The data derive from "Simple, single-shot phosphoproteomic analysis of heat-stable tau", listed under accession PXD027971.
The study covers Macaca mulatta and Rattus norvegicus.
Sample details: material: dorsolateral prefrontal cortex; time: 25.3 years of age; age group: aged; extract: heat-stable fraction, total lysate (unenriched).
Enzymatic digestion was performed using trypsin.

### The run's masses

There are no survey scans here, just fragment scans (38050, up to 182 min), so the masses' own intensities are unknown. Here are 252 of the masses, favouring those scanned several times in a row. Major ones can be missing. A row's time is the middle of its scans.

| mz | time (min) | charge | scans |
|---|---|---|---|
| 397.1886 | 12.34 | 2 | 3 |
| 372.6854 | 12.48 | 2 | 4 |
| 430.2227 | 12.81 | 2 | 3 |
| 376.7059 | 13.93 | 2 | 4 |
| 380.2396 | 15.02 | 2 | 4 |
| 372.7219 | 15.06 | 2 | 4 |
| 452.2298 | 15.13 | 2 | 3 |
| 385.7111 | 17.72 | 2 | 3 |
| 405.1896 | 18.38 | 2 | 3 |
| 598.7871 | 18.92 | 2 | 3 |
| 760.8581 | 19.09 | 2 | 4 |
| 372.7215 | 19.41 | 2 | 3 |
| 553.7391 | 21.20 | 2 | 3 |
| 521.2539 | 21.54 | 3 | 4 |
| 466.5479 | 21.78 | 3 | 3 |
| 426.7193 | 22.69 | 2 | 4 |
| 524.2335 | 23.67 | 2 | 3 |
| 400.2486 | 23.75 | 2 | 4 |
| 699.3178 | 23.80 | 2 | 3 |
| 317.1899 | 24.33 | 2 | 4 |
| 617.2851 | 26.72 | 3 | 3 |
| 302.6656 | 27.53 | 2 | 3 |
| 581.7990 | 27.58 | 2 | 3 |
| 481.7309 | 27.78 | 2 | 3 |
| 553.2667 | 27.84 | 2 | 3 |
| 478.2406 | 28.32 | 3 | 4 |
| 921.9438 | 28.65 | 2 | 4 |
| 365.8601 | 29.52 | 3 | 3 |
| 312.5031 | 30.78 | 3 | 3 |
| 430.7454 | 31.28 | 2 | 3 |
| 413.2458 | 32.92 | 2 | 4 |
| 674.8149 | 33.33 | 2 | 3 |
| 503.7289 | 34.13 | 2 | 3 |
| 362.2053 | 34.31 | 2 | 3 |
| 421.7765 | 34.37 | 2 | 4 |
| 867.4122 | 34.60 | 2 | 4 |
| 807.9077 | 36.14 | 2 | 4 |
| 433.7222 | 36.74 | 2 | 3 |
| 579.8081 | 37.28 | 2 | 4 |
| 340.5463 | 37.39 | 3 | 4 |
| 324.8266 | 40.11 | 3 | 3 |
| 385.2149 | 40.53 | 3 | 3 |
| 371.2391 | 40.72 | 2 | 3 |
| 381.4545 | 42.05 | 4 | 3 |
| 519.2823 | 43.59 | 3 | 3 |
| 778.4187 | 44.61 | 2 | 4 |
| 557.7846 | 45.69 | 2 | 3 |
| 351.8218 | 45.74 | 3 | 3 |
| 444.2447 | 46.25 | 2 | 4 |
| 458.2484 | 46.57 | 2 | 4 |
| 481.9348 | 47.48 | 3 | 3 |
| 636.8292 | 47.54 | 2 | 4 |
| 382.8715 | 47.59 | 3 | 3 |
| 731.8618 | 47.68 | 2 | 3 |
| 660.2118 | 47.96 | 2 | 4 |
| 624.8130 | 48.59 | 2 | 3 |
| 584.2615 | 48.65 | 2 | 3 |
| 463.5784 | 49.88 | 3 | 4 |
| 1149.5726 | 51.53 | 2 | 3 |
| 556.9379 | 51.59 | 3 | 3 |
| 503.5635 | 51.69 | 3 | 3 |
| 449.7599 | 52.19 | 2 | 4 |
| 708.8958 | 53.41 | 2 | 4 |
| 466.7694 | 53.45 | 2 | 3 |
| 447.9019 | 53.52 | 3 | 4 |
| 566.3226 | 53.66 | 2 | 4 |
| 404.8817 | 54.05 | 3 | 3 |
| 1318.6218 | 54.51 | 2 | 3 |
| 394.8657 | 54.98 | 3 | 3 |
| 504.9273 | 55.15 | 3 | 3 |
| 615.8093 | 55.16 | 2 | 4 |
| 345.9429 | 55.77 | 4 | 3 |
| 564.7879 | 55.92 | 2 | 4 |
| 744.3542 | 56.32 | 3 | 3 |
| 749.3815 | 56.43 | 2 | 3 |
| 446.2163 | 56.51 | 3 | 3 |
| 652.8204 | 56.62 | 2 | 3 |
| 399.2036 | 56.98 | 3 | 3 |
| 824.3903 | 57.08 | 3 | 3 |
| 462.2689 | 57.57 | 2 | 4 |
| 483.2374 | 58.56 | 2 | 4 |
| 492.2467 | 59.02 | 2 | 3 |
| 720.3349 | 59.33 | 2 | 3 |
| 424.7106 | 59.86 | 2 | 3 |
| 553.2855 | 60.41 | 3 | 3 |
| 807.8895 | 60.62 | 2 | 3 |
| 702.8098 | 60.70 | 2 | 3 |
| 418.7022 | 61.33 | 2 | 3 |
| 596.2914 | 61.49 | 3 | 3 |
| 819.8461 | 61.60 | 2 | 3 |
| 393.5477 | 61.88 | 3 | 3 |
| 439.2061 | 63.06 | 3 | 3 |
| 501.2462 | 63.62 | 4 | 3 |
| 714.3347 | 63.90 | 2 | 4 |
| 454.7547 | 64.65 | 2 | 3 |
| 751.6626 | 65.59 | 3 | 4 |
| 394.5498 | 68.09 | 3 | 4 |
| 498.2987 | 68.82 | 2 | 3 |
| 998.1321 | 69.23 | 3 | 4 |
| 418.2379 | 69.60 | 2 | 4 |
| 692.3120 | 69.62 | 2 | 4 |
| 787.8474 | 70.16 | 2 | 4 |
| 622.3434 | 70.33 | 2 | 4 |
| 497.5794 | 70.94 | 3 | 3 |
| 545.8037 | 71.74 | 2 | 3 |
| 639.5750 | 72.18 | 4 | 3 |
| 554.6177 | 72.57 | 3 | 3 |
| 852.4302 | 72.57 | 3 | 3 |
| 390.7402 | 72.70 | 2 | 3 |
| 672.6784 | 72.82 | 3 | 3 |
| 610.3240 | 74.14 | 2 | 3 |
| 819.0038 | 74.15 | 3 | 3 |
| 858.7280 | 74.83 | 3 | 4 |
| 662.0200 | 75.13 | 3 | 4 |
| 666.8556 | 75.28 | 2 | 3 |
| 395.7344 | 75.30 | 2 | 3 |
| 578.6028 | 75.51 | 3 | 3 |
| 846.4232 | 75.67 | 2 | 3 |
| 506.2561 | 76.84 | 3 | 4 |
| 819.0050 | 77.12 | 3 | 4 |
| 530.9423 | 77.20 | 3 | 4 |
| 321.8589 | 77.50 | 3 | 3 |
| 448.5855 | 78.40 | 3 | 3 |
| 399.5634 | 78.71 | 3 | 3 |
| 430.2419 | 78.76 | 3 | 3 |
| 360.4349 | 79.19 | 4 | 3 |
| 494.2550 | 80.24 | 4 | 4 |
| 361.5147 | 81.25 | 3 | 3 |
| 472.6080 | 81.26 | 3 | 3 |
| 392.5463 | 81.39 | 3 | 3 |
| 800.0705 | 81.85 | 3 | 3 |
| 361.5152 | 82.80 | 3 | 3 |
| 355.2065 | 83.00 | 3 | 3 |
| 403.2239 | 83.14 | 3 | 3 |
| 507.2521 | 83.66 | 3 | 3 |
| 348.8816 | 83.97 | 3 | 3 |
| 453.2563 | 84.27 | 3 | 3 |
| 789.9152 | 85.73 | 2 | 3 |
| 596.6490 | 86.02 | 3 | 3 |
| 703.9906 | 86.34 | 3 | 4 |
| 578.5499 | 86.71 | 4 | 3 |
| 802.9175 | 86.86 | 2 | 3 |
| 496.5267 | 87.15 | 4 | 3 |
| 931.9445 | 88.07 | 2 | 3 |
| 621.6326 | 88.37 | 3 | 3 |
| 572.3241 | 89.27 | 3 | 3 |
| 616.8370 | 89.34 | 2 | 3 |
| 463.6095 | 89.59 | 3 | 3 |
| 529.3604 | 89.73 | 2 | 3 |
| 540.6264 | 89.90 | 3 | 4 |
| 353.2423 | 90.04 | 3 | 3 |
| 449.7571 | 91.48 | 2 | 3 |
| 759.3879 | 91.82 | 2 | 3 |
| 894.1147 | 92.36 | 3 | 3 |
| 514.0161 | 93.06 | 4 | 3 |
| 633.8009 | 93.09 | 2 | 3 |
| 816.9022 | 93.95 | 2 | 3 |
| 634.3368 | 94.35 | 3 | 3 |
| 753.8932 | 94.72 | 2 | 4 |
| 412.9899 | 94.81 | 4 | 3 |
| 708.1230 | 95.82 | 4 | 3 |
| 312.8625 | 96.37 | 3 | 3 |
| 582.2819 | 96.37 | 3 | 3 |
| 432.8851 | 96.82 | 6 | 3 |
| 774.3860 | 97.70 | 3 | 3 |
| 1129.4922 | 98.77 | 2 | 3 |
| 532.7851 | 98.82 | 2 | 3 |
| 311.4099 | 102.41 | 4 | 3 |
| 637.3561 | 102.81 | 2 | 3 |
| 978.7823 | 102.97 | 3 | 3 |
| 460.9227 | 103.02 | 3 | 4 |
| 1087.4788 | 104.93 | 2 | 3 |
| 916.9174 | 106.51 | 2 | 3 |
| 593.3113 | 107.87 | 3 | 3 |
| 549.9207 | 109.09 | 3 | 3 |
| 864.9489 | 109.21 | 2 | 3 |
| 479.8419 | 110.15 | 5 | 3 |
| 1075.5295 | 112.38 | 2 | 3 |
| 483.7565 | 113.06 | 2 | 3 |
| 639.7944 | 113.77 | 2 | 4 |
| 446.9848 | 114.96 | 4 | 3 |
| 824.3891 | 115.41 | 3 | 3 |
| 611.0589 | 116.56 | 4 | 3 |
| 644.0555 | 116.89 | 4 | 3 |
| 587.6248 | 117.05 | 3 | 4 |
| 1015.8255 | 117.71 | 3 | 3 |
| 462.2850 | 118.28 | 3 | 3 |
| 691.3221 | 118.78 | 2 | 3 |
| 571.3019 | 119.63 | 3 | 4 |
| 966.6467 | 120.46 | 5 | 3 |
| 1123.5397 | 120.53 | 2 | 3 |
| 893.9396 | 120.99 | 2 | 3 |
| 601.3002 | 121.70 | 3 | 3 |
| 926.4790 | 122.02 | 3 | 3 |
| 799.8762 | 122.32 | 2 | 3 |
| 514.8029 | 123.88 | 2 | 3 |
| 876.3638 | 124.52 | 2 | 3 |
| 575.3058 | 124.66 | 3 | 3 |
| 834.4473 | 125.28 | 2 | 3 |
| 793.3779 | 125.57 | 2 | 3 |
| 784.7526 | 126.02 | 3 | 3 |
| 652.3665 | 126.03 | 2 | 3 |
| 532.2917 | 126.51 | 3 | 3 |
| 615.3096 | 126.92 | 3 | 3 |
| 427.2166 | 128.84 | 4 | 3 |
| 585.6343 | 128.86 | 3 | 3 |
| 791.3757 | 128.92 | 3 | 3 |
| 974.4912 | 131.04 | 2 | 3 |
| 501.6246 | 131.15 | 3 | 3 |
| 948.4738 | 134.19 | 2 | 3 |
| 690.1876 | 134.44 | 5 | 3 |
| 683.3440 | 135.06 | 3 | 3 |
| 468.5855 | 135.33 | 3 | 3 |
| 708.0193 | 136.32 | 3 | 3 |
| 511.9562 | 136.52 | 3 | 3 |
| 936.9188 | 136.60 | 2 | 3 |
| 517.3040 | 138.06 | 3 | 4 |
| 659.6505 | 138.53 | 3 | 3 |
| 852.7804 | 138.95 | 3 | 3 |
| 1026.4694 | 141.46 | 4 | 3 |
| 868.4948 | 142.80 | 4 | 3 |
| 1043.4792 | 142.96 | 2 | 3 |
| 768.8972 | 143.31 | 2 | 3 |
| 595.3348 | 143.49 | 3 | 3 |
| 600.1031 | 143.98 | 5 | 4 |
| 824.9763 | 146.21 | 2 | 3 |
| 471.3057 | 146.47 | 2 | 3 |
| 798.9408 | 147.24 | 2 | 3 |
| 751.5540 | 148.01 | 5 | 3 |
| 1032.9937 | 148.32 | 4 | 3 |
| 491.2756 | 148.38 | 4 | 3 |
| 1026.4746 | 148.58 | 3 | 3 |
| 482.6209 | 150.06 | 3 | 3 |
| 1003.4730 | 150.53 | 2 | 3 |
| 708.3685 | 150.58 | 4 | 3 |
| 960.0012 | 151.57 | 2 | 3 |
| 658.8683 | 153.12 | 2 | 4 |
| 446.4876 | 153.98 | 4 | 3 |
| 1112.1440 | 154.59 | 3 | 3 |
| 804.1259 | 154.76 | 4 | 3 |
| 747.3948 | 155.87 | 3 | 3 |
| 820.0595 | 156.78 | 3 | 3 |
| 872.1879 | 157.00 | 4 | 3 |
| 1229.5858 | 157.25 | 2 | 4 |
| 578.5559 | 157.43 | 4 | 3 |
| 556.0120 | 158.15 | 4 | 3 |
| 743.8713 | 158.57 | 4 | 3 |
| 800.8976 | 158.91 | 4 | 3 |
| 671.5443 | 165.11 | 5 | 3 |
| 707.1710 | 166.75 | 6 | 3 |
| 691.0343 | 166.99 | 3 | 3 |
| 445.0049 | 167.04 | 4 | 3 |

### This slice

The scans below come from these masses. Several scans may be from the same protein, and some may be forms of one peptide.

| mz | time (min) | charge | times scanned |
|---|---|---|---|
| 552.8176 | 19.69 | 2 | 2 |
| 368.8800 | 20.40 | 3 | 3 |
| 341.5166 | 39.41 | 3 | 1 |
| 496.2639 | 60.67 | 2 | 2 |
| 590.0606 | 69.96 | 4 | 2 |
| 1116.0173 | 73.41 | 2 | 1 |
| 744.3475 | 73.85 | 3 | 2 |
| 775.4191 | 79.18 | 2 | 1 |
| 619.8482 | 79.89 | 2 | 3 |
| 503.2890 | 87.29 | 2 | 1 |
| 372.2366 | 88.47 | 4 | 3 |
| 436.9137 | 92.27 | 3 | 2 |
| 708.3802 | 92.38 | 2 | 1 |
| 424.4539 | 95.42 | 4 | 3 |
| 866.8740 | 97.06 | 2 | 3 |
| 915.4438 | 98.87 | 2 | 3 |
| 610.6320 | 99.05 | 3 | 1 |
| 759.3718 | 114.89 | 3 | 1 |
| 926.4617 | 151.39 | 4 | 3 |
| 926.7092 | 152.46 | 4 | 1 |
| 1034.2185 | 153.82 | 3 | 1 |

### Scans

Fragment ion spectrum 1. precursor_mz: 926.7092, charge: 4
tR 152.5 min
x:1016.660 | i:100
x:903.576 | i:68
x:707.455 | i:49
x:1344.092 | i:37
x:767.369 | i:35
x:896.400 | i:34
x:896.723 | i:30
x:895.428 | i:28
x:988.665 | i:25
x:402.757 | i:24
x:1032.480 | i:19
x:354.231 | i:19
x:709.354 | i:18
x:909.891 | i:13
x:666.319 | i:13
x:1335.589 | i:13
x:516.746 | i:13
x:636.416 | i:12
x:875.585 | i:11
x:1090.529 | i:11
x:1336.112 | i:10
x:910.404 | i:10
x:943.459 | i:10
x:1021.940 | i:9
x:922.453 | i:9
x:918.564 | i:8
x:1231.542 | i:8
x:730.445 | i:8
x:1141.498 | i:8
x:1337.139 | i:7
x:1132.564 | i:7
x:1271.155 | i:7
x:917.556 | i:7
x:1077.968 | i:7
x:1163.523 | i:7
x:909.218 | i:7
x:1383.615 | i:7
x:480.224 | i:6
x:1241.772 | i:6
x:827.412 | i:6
Interpreted peaks:
ion	m/z
b7++	354.231
b8++	402.757
y4+	480.224
y9++	516.746
b6+	636.416
y6+	666.319
b7+	707.455
y7+	767.369
a9+	875.585
y8+	895.428
y24+++	896.400
b9+	903.576
y16++	909.891
a10+	988.665
b10+	1016.660
y18++	1021.940
y9+	1032.480
y20-NH3++	1141.498
y10+	1163.523
y21++	1231.542
b13+	1241.772
y24-NH3++	1335.589
y24++	1344.092
y12+	1383.615
Peptide call: RPGIIVAPVLPGAYQQSHSQGYGYMHQTSVSSMR picked at isotope +1 (confidence 80%)

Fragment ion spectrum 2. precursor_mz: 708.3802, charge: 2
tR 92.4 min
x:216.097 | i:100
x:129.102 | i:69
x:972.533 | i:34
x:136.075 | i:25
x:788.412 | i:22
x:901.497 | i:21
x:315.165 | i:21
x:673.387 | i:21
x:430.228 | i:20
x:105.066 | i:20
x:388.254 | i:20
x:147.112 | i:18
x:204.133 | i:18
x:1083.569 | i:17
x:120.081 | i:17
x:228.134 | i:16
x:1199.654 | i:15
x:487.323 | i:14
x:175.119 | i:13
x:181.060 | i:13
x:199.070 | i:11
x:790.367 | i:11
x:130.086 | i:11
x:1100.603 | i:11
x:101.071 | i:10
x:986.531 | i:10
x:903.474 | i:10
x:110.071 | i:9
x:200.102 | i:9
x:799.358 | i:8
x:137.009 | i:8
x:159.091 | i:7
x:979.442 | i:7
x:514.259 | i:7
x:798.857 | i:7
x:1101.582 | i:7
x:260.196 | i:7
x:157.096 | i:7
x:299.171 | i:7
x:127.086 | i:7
Interpreted peaks:
ion	m/z
immonium Q	101.071
y1-H2O+	129.102
y1-NH3+	130.086
y1+	147.112
int(VG)	157.096
b2-NH3+	199.070
int(QA)	200.102
b2+	216.097
int(QV)	228.134
y2+	260.196
int(VQA)	299.171
b3+	315.165
y4+	388.254
y5+	487.323
b5+	514.259
y7+	673.387
y8+	788.412
y9+	901.497
y10+	972.533
y11-NH3+	1083.569
y12+	1199.654
Peptide call: SQVQALDGEVGALK picked at isotope +1 (confidence 99%)

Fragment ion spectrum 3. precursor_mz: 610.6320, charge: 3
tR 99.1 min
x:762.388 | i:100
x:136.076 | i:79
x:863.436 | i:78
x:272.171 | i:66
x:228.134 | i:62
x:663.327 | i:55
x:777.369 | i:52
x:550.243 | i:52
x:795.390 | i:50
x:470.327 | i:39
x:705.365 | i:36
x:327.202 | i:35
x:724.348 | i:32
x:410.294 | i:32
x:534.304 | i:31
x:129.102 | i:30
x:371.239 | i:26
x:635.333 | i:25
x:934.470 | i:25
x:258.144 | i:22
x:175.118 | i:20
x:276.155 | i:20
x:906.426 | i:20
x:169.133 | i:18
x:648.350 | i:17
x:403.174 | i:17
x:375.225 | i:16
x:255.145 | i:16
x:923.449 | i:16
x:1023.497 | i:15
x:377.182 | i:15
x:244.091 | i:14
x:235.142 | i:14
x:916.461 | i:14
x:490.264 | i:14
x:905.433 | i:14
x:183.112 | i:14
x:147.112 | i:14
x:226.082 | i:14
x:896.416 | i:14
Interpreted peaks:
ion	m/z
immonium Y	136.076
y1+	175.118
int(NE-H2O)	226.082
b2+	228.134
int(NE)	244.091
y2-NH3+	255.145
y2+	272.171
b3+	327.202
y3+	371.239
int(NVY)	377.182
b4+	490.264
y4+	534.304
y5+	648.350
y6+	705.365
y7+	762.388
y8+	863.436
b7+	896.416
y9-H2O+	916.461
y9+	934.470
Peptide call: INVYYNEATGGNYVPR (confidence 99%)
Likely co-fragmented peptide: MRDFINQQADAYVEK [z=3] - y1+ 147.112, y2+ 276.155, y3+ 375.225, b3+ 403.174, b4+ 550.243, b5+ 663.327, y6+ 724.348, b6+ 777.369, y7+ 795.390, b7+ 905.433, y8+ 923.449

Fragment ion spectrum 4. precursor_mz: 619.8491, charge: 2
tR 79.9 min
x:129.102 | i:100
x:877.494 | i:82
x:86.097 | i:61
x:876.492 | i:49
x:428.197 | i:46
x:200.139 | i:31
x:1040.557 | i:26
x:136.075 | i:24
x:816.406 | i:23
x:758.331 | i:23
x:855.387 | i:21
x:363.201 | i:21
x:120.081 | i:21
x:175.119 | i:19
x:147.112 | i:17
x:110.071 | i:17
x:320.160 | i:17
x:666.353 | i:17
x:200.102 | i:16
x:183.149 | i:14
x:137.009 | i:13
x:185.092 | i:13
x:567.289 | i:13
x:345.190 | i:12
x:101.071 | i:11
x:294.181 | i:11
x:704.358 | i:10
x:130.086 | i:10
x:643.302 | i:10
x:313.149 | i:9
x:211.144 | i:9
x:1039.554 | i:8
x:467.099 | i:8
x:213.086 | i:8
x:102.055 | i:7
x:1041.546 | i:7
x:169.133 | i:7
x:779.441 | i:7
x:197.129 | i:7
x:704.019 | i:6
Interpreted peaks:
ion	m/z
immonium L/I	86.097
immonium Y	136.075
y1+	175.119
b2+	200.139
int(VGY)	320.160
b3-H2O+	345.190
b3+	363.201
y5+	567.289
y6+	666.353
y7+	779.441
y8+	876.492
y9+	1039.554
Peptide call: AKYPIVGYTAR (confidence 99%)

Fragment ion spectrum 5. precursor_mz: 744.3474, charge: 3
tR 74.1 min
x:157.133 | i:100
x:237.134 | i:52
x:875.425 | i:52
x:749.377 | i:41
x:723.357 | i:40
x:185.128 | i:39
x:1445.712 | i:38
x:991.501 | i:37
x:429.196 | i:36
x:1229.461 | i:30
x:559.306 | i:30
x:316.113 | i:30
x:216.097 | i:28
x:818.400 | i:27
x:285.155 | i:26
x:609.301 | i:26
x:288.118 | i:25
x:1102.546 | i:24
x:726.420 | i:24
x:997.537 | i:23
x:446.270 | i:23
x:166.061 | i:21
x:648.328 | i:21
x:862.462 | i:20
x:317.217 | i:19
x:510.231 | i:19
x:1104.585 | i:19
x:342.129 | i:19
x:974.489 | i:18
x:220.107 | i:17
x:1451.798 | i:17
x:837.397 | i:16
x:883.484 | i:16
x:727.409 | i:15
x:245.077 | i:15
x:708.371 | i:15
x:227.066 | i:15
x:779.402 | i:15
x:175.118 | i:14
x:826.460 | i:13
Interpreted peaks:
ion	m/z
a2+	157.133
b2+	185.128
int(ED-H2O)	227.066
int(ED)	245.077
int(PDE)	342.129
b4+	429.196
y4+	446.270
y6+	648.328
y13++	723.357
y7+	749.377
y16++	837.397
y8+	862.462
y9+	991.501
y10+	1104.585
y13+	1445.712
Peptide call: AIEDEGGNPDEIEITSDGNKK (confidence 99%)

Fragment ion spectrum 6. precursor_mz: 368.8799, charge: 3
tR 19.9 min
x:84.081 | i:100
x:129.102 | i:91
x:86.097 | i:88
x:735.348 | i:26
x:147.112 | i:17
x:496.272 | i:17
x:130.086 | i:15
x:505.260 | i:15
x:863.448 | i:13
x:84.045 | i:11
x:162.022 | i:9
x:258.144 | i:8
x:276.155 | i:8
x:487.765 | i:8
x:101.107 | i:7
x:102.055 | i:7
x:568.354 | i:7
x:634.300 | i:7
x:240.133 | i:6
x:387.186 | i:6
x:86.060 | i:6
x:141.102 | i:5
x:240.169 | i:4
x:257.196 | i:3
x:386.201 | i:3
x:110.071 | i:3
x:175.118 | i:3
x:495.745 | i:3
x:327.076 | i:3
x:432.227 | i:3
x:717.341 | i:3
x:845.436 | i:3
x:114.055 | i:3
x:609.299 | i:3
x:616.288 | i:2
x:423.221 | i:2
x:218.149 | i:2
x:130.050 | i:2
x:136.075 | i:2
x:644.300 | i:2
Interpreted peaks:
ion	m/z
immonium E-H2O	84.045
immonium K-NH3	84.081
immonium L/I	86.097
immonium K	101.107
immonium E	102.055
y1-H2O+	129.102
y1-NH3+	130.086
y1+	147.112
int(KK)	257.196
y2-H2O+	258.144
y2+	276.155
y3-H2O+	386.201
y3-NH3+	387.186
y7-H2O++	423.221
y7++	432.227
y8-NH3++	487.765
y8++	496.272
y4+	505.260
y5-H2O+	616.288
y5+	634.300
y6-H2O+	717.341
y6+	735.348
y7-H2O+	845.436
y7+	863.448
Peptide call: LKKTETQEK (confidence 99%)

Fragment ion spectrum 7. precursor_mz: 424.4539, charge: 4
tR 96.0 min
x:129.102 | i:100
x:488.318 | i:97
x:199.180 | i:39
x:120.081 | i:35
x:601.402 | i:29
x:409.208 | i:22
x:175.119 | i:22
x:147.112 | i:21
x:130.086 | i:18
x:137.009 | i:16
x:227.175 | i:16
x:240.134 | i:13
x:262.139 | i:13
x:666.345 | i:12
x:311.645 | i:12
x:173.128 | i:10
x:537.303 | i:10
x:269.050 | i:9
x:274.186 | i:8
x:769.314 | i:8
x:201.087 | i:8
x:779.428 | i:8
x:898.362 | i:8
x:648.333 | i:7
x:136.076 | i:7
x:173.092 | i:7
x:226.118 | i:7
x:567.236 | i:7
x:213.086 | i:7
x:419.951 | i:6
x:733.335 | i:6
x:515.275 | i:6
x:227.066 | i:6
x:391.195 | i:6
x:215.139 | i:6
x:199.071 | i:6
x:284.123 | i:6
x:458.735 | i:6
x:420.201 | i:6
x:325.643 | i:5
Interpreted peaks:
ion	m/z
immonium F	120.081
y1-H2O+	129.102
y1-NH3+	130.086
y1+	147.112
b2-H2O+	227.066
y2+	262.139
b5-H2O++	284.123
y3-H2O+	391.195
y3+	409.208
precursor-H2O++++	419.951
precursor-NH3++++	420.201
y4+	537.303
b5-H2O+	567.236
y5-H2O+	648.333
y5+	666.345
b7-H2O+	769.314
y6+	779.428
b8-H2O+	898.362
Peptide call: [+42.0106]-SDKPDMAEIEKFDK (confidence 90%)

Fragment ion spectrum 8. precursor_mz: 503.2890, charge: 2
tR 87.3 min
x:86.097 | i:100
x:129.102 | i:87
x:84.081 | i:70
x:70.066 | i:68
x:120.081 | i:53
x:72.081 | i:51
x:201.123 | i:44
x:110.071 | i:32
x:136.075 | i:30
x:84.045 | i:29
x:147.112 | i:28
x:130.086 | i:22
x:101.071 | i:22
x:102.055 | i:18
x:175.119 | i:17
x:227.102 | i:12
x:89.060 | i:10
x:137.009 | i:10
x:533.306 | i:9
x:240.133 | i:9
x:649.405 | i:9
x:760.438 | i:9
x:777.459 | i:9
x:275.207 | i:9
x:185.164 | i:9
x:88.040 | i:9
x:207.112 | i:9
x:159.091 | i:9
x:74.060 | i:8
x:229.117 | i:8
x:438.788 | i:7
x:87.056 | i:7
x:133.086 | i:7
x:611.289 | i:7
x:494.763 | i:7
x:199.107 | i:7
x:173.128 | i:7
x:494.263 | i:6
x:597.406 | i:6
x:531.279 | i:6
Interpreted peaks:
ion	m/z
immonium Q-NH3	84.045
immonium K-NH3	84.081
immonium L/I	86.097
immonium N	87.056
a1+	88.040
immonium Q	101.071
immonium F	120.081
y1-H2O+	129.102
y1-NH3+	130.086
y1+	147.112
a2+	201.123
b2+	229.117
y2+	275.207
y5+	649.405
y6-NH3+	760.438
y6+	777.459
Peptide call: DLQNFLKK (confidence 98%)

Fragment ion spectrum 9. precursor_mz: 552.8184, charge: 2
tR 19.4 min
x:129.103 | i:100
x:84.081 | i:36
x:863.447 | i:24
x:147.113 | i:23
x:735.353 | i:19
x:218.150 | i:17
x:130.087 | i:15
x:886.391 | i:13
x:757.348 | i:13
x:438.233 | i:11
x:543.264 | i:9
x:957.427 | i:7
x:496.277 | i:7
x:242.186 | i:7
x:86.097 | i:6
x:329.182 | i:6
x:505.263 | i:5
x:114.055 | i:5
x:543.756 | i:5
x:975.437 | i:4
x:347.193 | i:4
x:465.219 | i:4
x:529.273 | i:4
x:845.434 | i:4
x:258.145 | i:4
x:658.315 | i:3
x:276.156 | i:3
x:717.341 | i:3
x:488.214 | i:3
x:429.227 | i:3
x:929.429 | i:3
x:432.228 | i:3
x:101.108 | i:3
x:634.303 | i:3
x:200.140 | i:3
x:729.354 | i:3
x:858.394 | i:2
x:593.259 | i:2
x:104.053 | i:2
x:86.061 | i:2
Same neutral mass as scan 6, in a different charge state and at about the same time. The peaks in common include that scan's y1+, y2+, y4+, y5+, y6+, y7+, y7++ and y8++.
Interpreted peaks:
ion	m/z
immonium K-NH3	84.081
immonium L/I	86.097
immonium K	101.108
y1-H2O+	129.103
y1-NH3+	130.087
y1+	147.113
b2+	242.186
y2-H2O+	258.145
y2+	276.156
y7++	432.228
y8++	496.277
y4+	505.263
y5+	634.303
y6-H2O+	717.341
y6+	735.353
y7-H2O+	845.434
y7+	863.447
Peptide call: LKKTETQEK (confidence 99%)

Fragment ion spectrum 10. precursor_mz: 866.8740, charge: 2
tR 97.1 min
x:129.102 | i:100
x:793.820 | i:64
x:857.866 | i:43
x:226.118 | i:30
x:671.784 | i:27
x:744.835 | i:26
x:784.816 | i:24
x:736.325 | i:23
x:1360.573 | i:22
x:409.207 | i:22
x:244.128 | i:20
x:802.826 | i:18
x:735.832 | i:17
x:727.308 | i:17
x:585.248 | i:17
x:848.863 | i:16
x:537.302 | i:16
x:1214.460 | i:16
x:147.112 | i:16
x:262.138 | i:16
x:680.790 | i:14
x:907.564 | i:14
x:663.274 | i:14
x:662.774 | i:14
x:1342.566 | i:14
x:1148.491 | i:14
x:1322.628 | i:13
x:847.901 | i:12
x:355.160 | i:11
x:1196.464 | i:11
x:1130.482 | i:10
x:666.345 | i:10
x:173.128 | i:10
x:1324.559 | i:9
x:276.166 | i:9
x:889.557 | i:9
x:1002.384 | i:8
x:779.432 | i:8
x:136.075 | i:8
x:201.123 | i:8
Compared with scan 7, the neutral mass is about 37.95 Da heavier. The peaks in common include scan 7's y1+, y2+, y3+, y4+, y5+ and y6+.
Interpreted peaks:
ion	m/z
y1-H2O+	129.102
y1+	147.112
y2-H2O+	244.128
y2+	262.138
y3+	409.207
y4+	537.302
b11++	662.774
b11++ iso1	663.274
y5+	666.345
b7-H3PO4+	727.308
b12++	736.325
b13-H3PO4++	744.835
y6+	779.432
b13-H2O++	784.816
b13++	793.820
precursor-H2O++	857.866
b10+	1196.464
y11+	1322.628
b11+	1324.559
Peptide call: S[+79.9663]DKPDMAEIEKFDK (confidence 90%)

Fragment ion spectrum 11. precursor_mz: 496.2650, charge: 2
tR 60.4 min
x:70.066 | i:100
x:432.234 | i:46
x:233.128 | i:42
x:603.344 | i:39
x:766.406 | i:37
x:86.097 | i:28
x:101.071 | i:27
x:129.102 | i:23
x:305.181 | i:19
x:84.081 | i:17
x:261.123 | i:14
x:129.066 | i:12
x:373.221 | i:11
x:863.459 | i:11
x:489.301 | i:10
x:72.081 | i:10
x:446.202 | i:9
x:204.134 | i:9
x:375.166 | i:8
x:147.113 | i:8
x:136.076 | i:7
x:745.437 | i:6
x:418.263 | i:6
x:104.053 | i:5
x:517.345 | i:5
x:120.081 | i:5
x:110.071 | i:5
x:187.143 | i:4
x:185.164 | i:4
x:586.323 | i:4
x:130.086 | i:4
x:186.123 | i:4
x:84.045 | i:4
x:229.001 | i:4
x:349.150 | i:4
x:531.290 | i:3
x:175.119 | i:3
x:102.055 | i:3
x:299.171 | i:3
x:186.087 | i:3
Interpreted peaks:
ion	m/z
immonium P	70.066
immonium K-NH3	84.081
immonium L/I	86.097
a2+	101.071
b2+	129.066
y1-H2O+	129.102
y1-NH3+	130.086
immonium Y	136.076
y1+	147.113
int(NA)	186.087
y2-H2O+	186.123
y2+	204.134
int(PY-CO)	233.128
int(PY)	261.123
int(NAL)	299.171
y3+	305.181
int(YNA)	349.150
int(PYN)	375.166
y4+	418.263
y8++	432.234
int(APYN)	446.202
y5+	489.301
y6-NH3+	586.323
y6+	603.344
y7+	766.406
y8+	863.459
Peptide call: GAPYNALTGK (confidence 99%)

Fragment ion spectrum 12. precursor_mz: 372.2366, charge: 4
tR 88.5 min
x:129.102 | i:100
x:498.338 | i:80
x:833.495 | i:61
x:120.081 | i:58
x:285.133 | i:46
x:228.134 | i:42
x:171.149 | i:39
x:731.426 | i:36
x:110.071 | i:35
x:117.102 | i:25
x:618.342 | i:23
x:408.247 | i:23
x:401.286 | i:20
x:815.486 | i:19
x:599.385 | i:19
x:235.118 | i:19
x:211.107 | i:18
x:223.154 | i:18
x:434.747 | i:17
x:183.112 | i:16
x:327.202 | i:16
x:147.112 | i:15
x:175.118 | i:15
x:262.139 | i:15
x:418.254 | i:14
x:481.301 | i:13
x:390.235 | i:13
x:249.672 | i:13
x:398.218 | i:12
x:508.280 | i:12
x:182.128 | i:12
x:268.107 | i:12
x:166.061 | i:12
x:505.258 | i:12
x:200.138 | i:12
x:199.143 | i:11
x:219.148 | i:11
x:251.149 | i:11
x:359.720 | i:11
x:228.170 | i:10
Interpreted peaks:
ion	m/z
immonium H	110.071
a2+	171.149
y1+	175.118
b2+	199.143
y4++	249.672
b3+	327.202
y6-H2O++	359.720
y3+	401.286
y7-H2O++	408.247
y8++	481.301
y4+	498.338
y5+	599.385
y7-H2O+	815.486
y7+	833.495
Peptide call: VVQVVKPHTPLIR (confidence 99%)

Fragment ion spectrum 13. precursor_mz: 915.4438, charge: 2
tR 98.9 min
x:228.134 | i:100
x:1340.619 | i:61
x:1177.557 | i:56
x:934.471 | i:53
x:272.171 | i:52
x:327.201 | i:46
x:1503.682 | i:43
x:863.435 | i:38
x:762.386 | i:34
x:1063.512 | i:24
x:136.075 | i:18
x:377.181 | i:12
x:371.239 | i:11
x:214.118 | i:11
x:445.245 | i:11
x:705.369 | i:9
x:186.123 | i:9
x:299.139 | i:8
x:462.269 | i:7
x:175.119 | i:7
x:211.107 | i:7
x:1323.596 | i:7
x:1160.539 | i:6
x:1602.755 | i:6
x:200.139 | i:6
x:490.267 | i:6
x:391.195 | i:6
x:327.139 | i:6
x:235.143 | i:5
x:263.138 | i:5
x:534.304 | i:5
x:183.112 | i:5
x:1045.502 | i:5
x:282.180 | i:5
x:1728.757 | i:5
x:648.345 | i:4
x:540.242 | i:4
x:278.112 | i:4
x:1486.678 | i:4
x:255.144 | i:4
The same neutral mass as scan 3, at another charge and at about the same time. The peaks in common include scan 3's y2+, y3+, y4+, y5+, y6+, y7+, y8+ and y9+.
Interpreted peaks:
ion	m/z
immonium Y	136.075
y1+	175.119
int(NV-CO)	186.123
a2+	200.139
b2-NH3+	211.107
int(NV)	214.118
b2+	228.134
int(VY-CO)	235.143
y2-NH3+	255.144
int(VY)	263.138
y2+	272.171
int(YN)	278.112
b3+	327.201
y3+	371.239
int(NVY)	377.181
a4+	462.269
b4+	490.267
y4+	534.304
int(NVYY)	540.242
y5+	648.345
y6+	705.369
y7+	762.386
y8+	863.435
y9+	934.471
y10-H2O+	1045.502
y10+	1063.512
y11-NH3+	1160.539
y11+	1177.557
y12-NH3+	1323.596
y12+	1340.619
y13+	1503.682
y14+	1602.755
Peptide call: INVYYNEATGGNYVPR (confidence 99%)

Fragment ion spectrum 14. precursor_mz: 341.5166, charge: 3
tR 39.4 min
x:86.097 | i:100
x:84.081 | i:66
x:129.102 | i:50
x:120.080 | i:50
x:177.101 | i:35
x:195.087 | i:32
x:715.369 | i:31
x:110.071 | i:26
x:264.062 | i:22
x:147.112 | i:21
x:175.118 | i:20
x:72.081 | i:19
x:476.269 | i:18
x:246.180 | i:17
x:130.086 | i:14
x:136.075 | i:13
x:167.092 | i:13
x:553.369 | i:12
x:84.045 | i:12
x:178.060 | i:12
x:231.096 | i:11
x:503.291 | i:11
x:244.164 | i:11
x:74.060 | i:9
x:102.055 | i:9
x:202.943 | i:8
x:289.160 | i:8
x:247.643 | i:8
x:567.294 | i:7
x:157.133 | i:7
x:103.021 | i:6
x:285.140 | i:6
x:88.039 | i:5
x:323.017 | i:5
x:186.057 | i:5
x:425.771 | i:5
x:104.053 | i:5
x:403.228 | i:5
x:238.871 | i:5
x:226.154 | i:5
Interpreted peaks:
ion	m/z
immonium T	74.060
immonium L/I	86.097
immonium D	88.039
immonium H	110.071
y1+	175.118
y2+	289.160
y4+	503.291
y6+	715.369
Peptide call: LGHPDTLNR (confidence 95%)

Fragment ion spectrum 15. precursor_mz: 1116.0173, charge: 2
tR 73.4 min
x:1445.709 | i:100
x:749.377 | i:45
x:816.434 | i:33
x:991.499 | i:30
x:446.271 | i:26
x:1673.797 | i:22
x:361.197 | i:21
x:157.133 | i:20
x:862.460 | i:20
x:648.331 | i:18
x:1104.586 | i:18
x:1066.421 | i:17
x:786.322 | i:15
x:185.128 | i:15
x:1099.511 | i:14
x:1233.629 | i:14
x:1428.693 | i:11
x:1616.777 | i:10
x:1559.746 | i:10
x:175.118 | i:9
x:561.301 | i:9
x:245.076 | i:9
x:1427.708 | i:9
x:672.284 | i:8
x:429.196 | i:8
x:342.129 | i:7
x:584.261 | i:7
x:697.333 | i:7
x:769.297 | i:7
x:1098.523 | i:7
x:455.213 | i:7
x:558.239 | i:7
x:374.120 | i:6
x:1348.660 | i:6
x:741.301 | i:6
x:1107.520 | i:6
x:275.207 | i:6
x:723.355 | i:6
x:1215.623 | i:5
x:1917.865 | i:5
Same neutral mass as scan 5, in a different charge state. Recurring here: that scan's y4+, y6+, y7+, y8+, y9+, y10+, y13+ and y13++.
Interpreted peaks:
ion	m/z
a2+	157.133
b2+	185.128
int(ED)	245.076
y2+	275.207
int(PDE)	342.129
int(EDE)	374.120
b4+	429.196
y4+	446.271
int(PDEI)	455.213
b5+	558.239
y5+	561.301
y6+	648.331
b7+	672.284
int(PDEIEI)	697.333
y13++	723.355
y7+	749.377
b8-NH3+	769.297
b8+	786.322
y8+	862.460
y9+	991.499
y10+	1104.586
y11-H2O+	1215.623
y11+	1233.629
y12+	1348.660
y13-H2O+	1427.708
y13-NH3+	1428.693
y13+	1445.709
y14+	1559.746
y15+	1616.777
y16+	1673.797
y18+	1917.865
Peptide call: AIEDEGGNPDEIEITSDGNKK (confidence 99%)

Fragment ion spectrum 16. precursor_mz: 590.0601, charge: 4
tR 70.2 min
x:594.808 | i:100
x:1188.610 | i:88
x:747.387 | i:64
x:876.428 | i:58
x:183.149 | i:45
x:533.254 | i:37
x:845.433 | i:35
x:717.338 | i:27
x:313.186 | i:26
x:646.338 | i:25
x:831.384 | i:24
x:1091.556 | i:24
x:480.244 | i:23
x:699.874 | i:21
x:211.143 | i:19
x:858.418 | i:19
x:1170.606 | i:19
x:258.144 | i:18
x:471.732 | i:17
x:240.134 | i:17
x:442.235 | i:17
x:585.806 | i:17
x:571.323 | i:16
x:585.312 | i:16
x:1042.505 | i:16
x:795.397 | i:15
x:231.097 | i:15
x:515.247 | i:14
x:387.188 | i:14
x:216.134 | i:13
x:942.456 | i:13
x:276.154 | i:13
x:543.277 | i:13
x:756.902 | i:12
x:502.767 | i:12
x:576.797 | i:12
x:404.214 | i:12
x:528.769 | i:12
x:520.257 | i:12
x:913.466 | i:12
Interpreted peaks: no ion series assigned
Peptide call: unidentified

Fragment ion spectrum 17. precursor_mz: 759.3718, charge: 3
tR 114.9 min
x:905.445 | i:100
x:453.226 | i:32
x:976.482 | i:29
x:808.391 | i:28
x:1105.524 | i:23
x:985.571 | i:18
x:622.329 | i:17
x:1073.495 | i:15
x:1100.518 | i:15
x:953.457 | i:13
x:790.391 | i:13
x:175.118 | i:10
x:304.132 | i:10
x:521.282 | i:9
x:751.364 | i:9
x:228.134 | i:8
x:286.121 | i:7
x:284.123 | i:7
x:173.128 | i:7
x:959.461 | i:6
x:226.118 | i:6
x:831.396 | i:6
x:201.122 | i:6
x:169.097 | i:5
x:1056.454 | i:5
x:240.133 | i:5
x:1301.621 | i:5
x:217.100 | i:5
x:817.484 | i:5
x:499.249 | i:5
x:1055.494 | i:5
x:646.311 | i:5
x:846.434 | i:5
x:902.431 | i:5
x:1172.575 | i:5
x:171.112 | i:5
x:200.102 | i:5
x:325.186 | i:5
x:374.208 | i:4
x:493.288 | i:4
Interpreted peaks: no ion series assigned
Peptide call: none found

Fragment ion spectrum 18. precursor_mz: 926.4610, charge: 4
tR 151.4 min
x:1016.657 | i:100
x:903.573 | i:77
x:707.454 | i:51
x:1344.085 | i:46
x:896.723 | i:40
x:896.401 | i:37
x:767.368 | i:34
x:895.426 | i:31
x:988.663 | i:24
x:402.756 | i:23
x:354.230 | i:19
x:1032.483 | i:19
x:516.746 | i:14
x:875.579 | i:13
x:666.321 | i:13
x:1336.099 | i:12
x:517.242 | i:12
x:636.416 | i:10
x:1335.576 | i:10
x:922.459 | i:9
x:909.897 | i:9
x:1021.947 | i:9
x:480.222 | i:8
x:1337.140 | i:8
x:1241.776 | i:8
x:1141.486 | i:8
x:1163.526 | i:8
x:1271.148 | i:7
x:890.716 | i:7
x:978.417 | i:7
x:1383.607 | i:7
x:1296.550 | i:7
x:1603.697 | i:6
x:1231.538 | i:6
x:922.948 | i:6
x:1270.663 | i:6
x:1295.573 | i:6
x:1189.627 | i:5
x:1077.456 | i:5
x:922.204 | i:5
Interpreted peaks:
ion	m/z
b7++	354.230
b8++	402.756
y4+	480.222
y9++	516.746
int(PGAYQ)	517.242
b6+	636.416
y6+	666.321
b7+	707.454
y7+	767.368
a9+	875.579
y8+	895.426
y24+++	896.401
b9+	903.573
y16++	909.897
precursor-NH3++++	922.204
precursor-NH3++++ iso1	922.459
y17++	978.417
a10+	988.663
b10+	1016.657
y18++	1021.947
y9+	1032.483
y19-NH3++	1077.456
y20-NH3++	1141.486
y10+	1163.526
y21++	1231.538
b13+	1241.776
b24++	1270.663
y24-NH3++	1335.576
y24++	1344.085
y12+	1383.607
y14+	1603.697
Peptide call: RPGIIVAPVLPGAYQQSHSQGYGYMHQTSVSSMR (confidence 99%)

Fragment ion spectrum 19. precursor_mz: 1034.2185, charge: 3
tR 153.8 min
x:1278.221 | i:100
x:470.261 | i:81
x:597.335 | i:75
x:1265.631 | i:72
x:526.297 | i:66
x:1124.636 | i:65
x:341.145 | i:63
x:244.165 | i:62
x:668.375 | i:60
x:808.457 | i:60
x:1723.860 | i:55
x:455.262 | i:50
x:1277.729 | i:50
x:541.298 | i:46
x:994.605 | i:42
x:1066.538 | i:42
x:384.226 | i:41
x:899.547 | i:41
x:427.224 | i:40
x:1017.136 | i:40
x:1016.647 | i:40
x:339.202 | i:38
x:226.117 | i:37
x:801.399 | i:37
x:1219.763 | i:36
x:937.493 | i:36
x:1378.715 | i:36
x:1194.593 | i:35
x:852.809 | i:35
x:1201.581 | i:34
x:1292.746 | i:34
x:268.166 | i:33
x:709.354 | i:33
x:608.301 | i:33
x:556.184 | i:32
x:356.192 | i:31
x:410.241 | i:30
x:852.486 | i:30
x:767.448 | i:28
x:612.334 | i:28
Interpreted peaks:
ion	m/z
y2+	244.165
int(PVA)	268.166
int(PAAV)	339.202
b5+	384.226
int(PAAVA)	410.241
b6+	455.262
y4+	470.261
b7+	526.297
y5+	541.298
b8+	597.335
y6+	612.334
b9+	668.375
b10+	767.448
y8+	808.457
y9+	937.493
y10+	1066.538
y11+	1194.593
y12+	1265.631
b16+	1277.729
y13+	1378.715
Peptide call: AVAAAAAAAVTPAAVAAATTTLAQEEPVAAPEPK (confidence 99%)

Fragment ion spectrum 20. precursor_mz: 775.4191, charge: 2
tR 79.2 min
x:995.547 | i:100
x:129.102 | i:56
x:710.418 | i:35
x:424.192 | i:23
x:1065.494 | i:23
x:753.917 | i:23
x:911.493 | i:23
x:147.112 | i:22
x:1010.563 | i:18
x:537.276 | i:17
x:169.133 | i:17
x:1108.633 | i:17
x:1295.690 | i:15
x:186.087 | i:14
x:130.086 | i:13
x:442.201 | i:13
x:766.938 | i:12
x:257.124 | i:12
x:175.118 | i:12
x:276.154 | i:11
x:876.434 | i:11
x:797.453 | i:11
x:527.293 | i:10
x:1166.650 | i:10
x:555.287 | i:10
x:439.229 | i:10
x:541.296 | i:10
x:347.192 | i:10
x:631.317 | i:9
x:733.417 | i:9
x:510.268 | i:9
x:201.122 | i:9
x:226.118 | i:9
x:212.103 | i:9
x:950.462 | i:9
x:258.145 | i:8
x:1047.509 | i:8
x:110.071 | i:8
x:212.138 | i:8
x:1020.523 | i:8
Interpreted peaks:
ion	m/z
y1-H2O+	129.102
y1-NH3+	130.086
y1+	147.112
b3+	186.087
y2-NH3+	201.122
int(GPA)	226.118
b4+	257.124
y3-NH3+	258.145
b7-H2O+	424.192
b7+	442.201
a8+	527.293
b8-H2O+	537.276
b8+	555.287
y8+	710.418
y9+	797.453
y11+	995.547
y12+	1108.633
Peptide call: GGAAGGALPTSPGPALGAK (confidence 90%)

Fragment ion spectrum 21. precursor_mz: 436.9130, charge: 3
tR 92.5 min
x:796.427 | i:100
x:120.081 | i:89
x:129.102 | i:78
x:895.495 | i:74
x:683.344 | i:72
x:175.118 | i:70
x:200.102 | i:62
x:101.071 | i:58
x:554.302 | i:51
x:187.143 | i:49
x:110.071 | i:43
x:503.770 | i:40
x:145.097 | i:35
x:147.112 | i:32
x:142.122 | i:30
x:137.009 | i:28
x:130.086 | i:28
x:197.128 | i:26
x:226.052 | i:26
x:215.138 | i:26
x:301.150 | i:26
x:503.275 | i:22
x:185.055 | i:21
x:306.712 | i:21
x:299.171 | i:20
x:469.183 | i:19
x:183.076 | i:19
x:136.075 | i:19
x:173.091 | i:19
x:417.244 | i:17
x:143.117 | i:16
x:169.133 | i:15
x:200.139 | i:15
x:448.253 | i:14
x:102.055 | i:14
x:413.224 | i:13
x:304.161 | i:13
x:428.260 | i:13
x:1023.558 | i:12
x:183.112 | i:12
Interpreted peaks:
ion	m/z
immonium Q	101.071
immonium E	102.055
immonium H	110.071
int(TA-CO)	145.097
int(TA)	173.091
y1+	175.118
a2+	187.143
b2-H2O+	197.128
int(AQ)	200.102
b2+	215.138
int(AQV)	299.171
int(TAQ)	301.150
y2+	304.161
y3+	417.244
y7++	448.253
y8-H2O++	503.275
y8-NH3++	503.770
y4+	554.302
y5+	683.344
y6+	796.427
y7+	895.495
y8+	1023.558
Peptide call: ITAQVIEHLER (confidence 99%)

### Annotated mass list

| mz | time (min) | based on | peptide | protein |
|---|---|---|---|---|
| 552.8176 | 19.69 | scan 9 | LKKTETQEK | Tmsb4x (or a close relative) |
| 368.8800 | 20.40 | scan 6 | LKKTETQEK | Tmsb4x (or a close relative) |
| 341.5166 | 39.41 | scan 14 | LGHPDTLNR | S100A9 |
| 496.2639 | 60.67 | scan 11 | GAPYNALTGK | NENF |
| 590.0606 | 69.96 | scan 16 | unknown | - |
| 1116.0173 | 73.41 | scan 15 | AIEDEGGNPDEIEITSDGNKK | Scaffold attachment factor B1 isoform 2 (H9FY80) |
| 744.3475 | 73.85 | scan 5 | AIEDEGGNPDEIEITSDGNKK | Scaffold attachment factor B1 isoform 2 (H9FY80) |
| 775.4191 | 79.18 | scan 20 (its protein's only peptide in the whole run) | GGAAGGALPTSPGPALGAK | PLCL2 (rests on one peptide) |
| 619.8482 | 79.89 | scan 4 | AKYPIVGYTAR | NENF |
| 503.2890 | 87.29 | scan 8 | DLQNFLKK | S100A9 |
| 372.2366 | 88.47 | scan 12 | VVQVVKPHTPLIR | MRPS36 |
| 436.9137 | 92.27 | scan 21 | ITAQVIEHLER | GATC |
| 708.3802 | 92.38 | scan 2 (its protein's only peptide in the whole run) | SQVQALDGEVGALK picked at isotope +1 | MMRN2 (rests on one peptide) |
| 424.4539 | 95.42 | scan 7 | [+42.0106]-SDKPDMAEIEKFDK | Tmsb4x |
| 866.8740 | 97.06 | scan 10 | S[+79.9663]DKPDMAEIEKFDK | Tmsb4x |
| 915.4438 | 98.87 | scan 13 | INVYYNEATGGNYVPR | a variant or close relative of TUBB |
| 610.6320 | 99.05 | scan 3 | INVYYNEATGGNYVPR | a variant or close relative of TUBB |
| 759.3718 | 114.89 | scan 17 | unknown | - |
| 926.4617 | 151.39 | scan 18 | RPGIIVAPVLPGAYQQSHSQGYGYMHQTSVSSMR | NEBL |
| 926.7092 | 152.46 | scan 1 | RPGIIVAPVLPGAYQQSHSQGYGYMHQTSVSSMR picked at isotope +1 (uncertain) | NEBL, if the peptide is right |
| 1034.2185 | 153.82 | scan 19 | AVAAAAAAAVTPAAVAAATTTLAQEEPVAAPEPK | SRRM1 |

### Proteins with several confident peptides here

- Scans 4 and 11: 2 peptides of Neudesin (NENF, F6UN10). These scans cover residues 85-94 and 135-145 of its 172 residues.
- Scans 6, 7, 9 and 10: 2 peptides of Thymosin beta-4 (Tmsb4x, P62329, Rattus norvegicus). These scans cover residues 2-15 and 18-26 of its 44 residues. 1 of the peptides could also come from a close relative.
- Scans 8 and 14: 2 peptides of Protein S100 (S100A9, F7F8G8). These scans cover residues 26-34 and 44-51 of its 114 residues.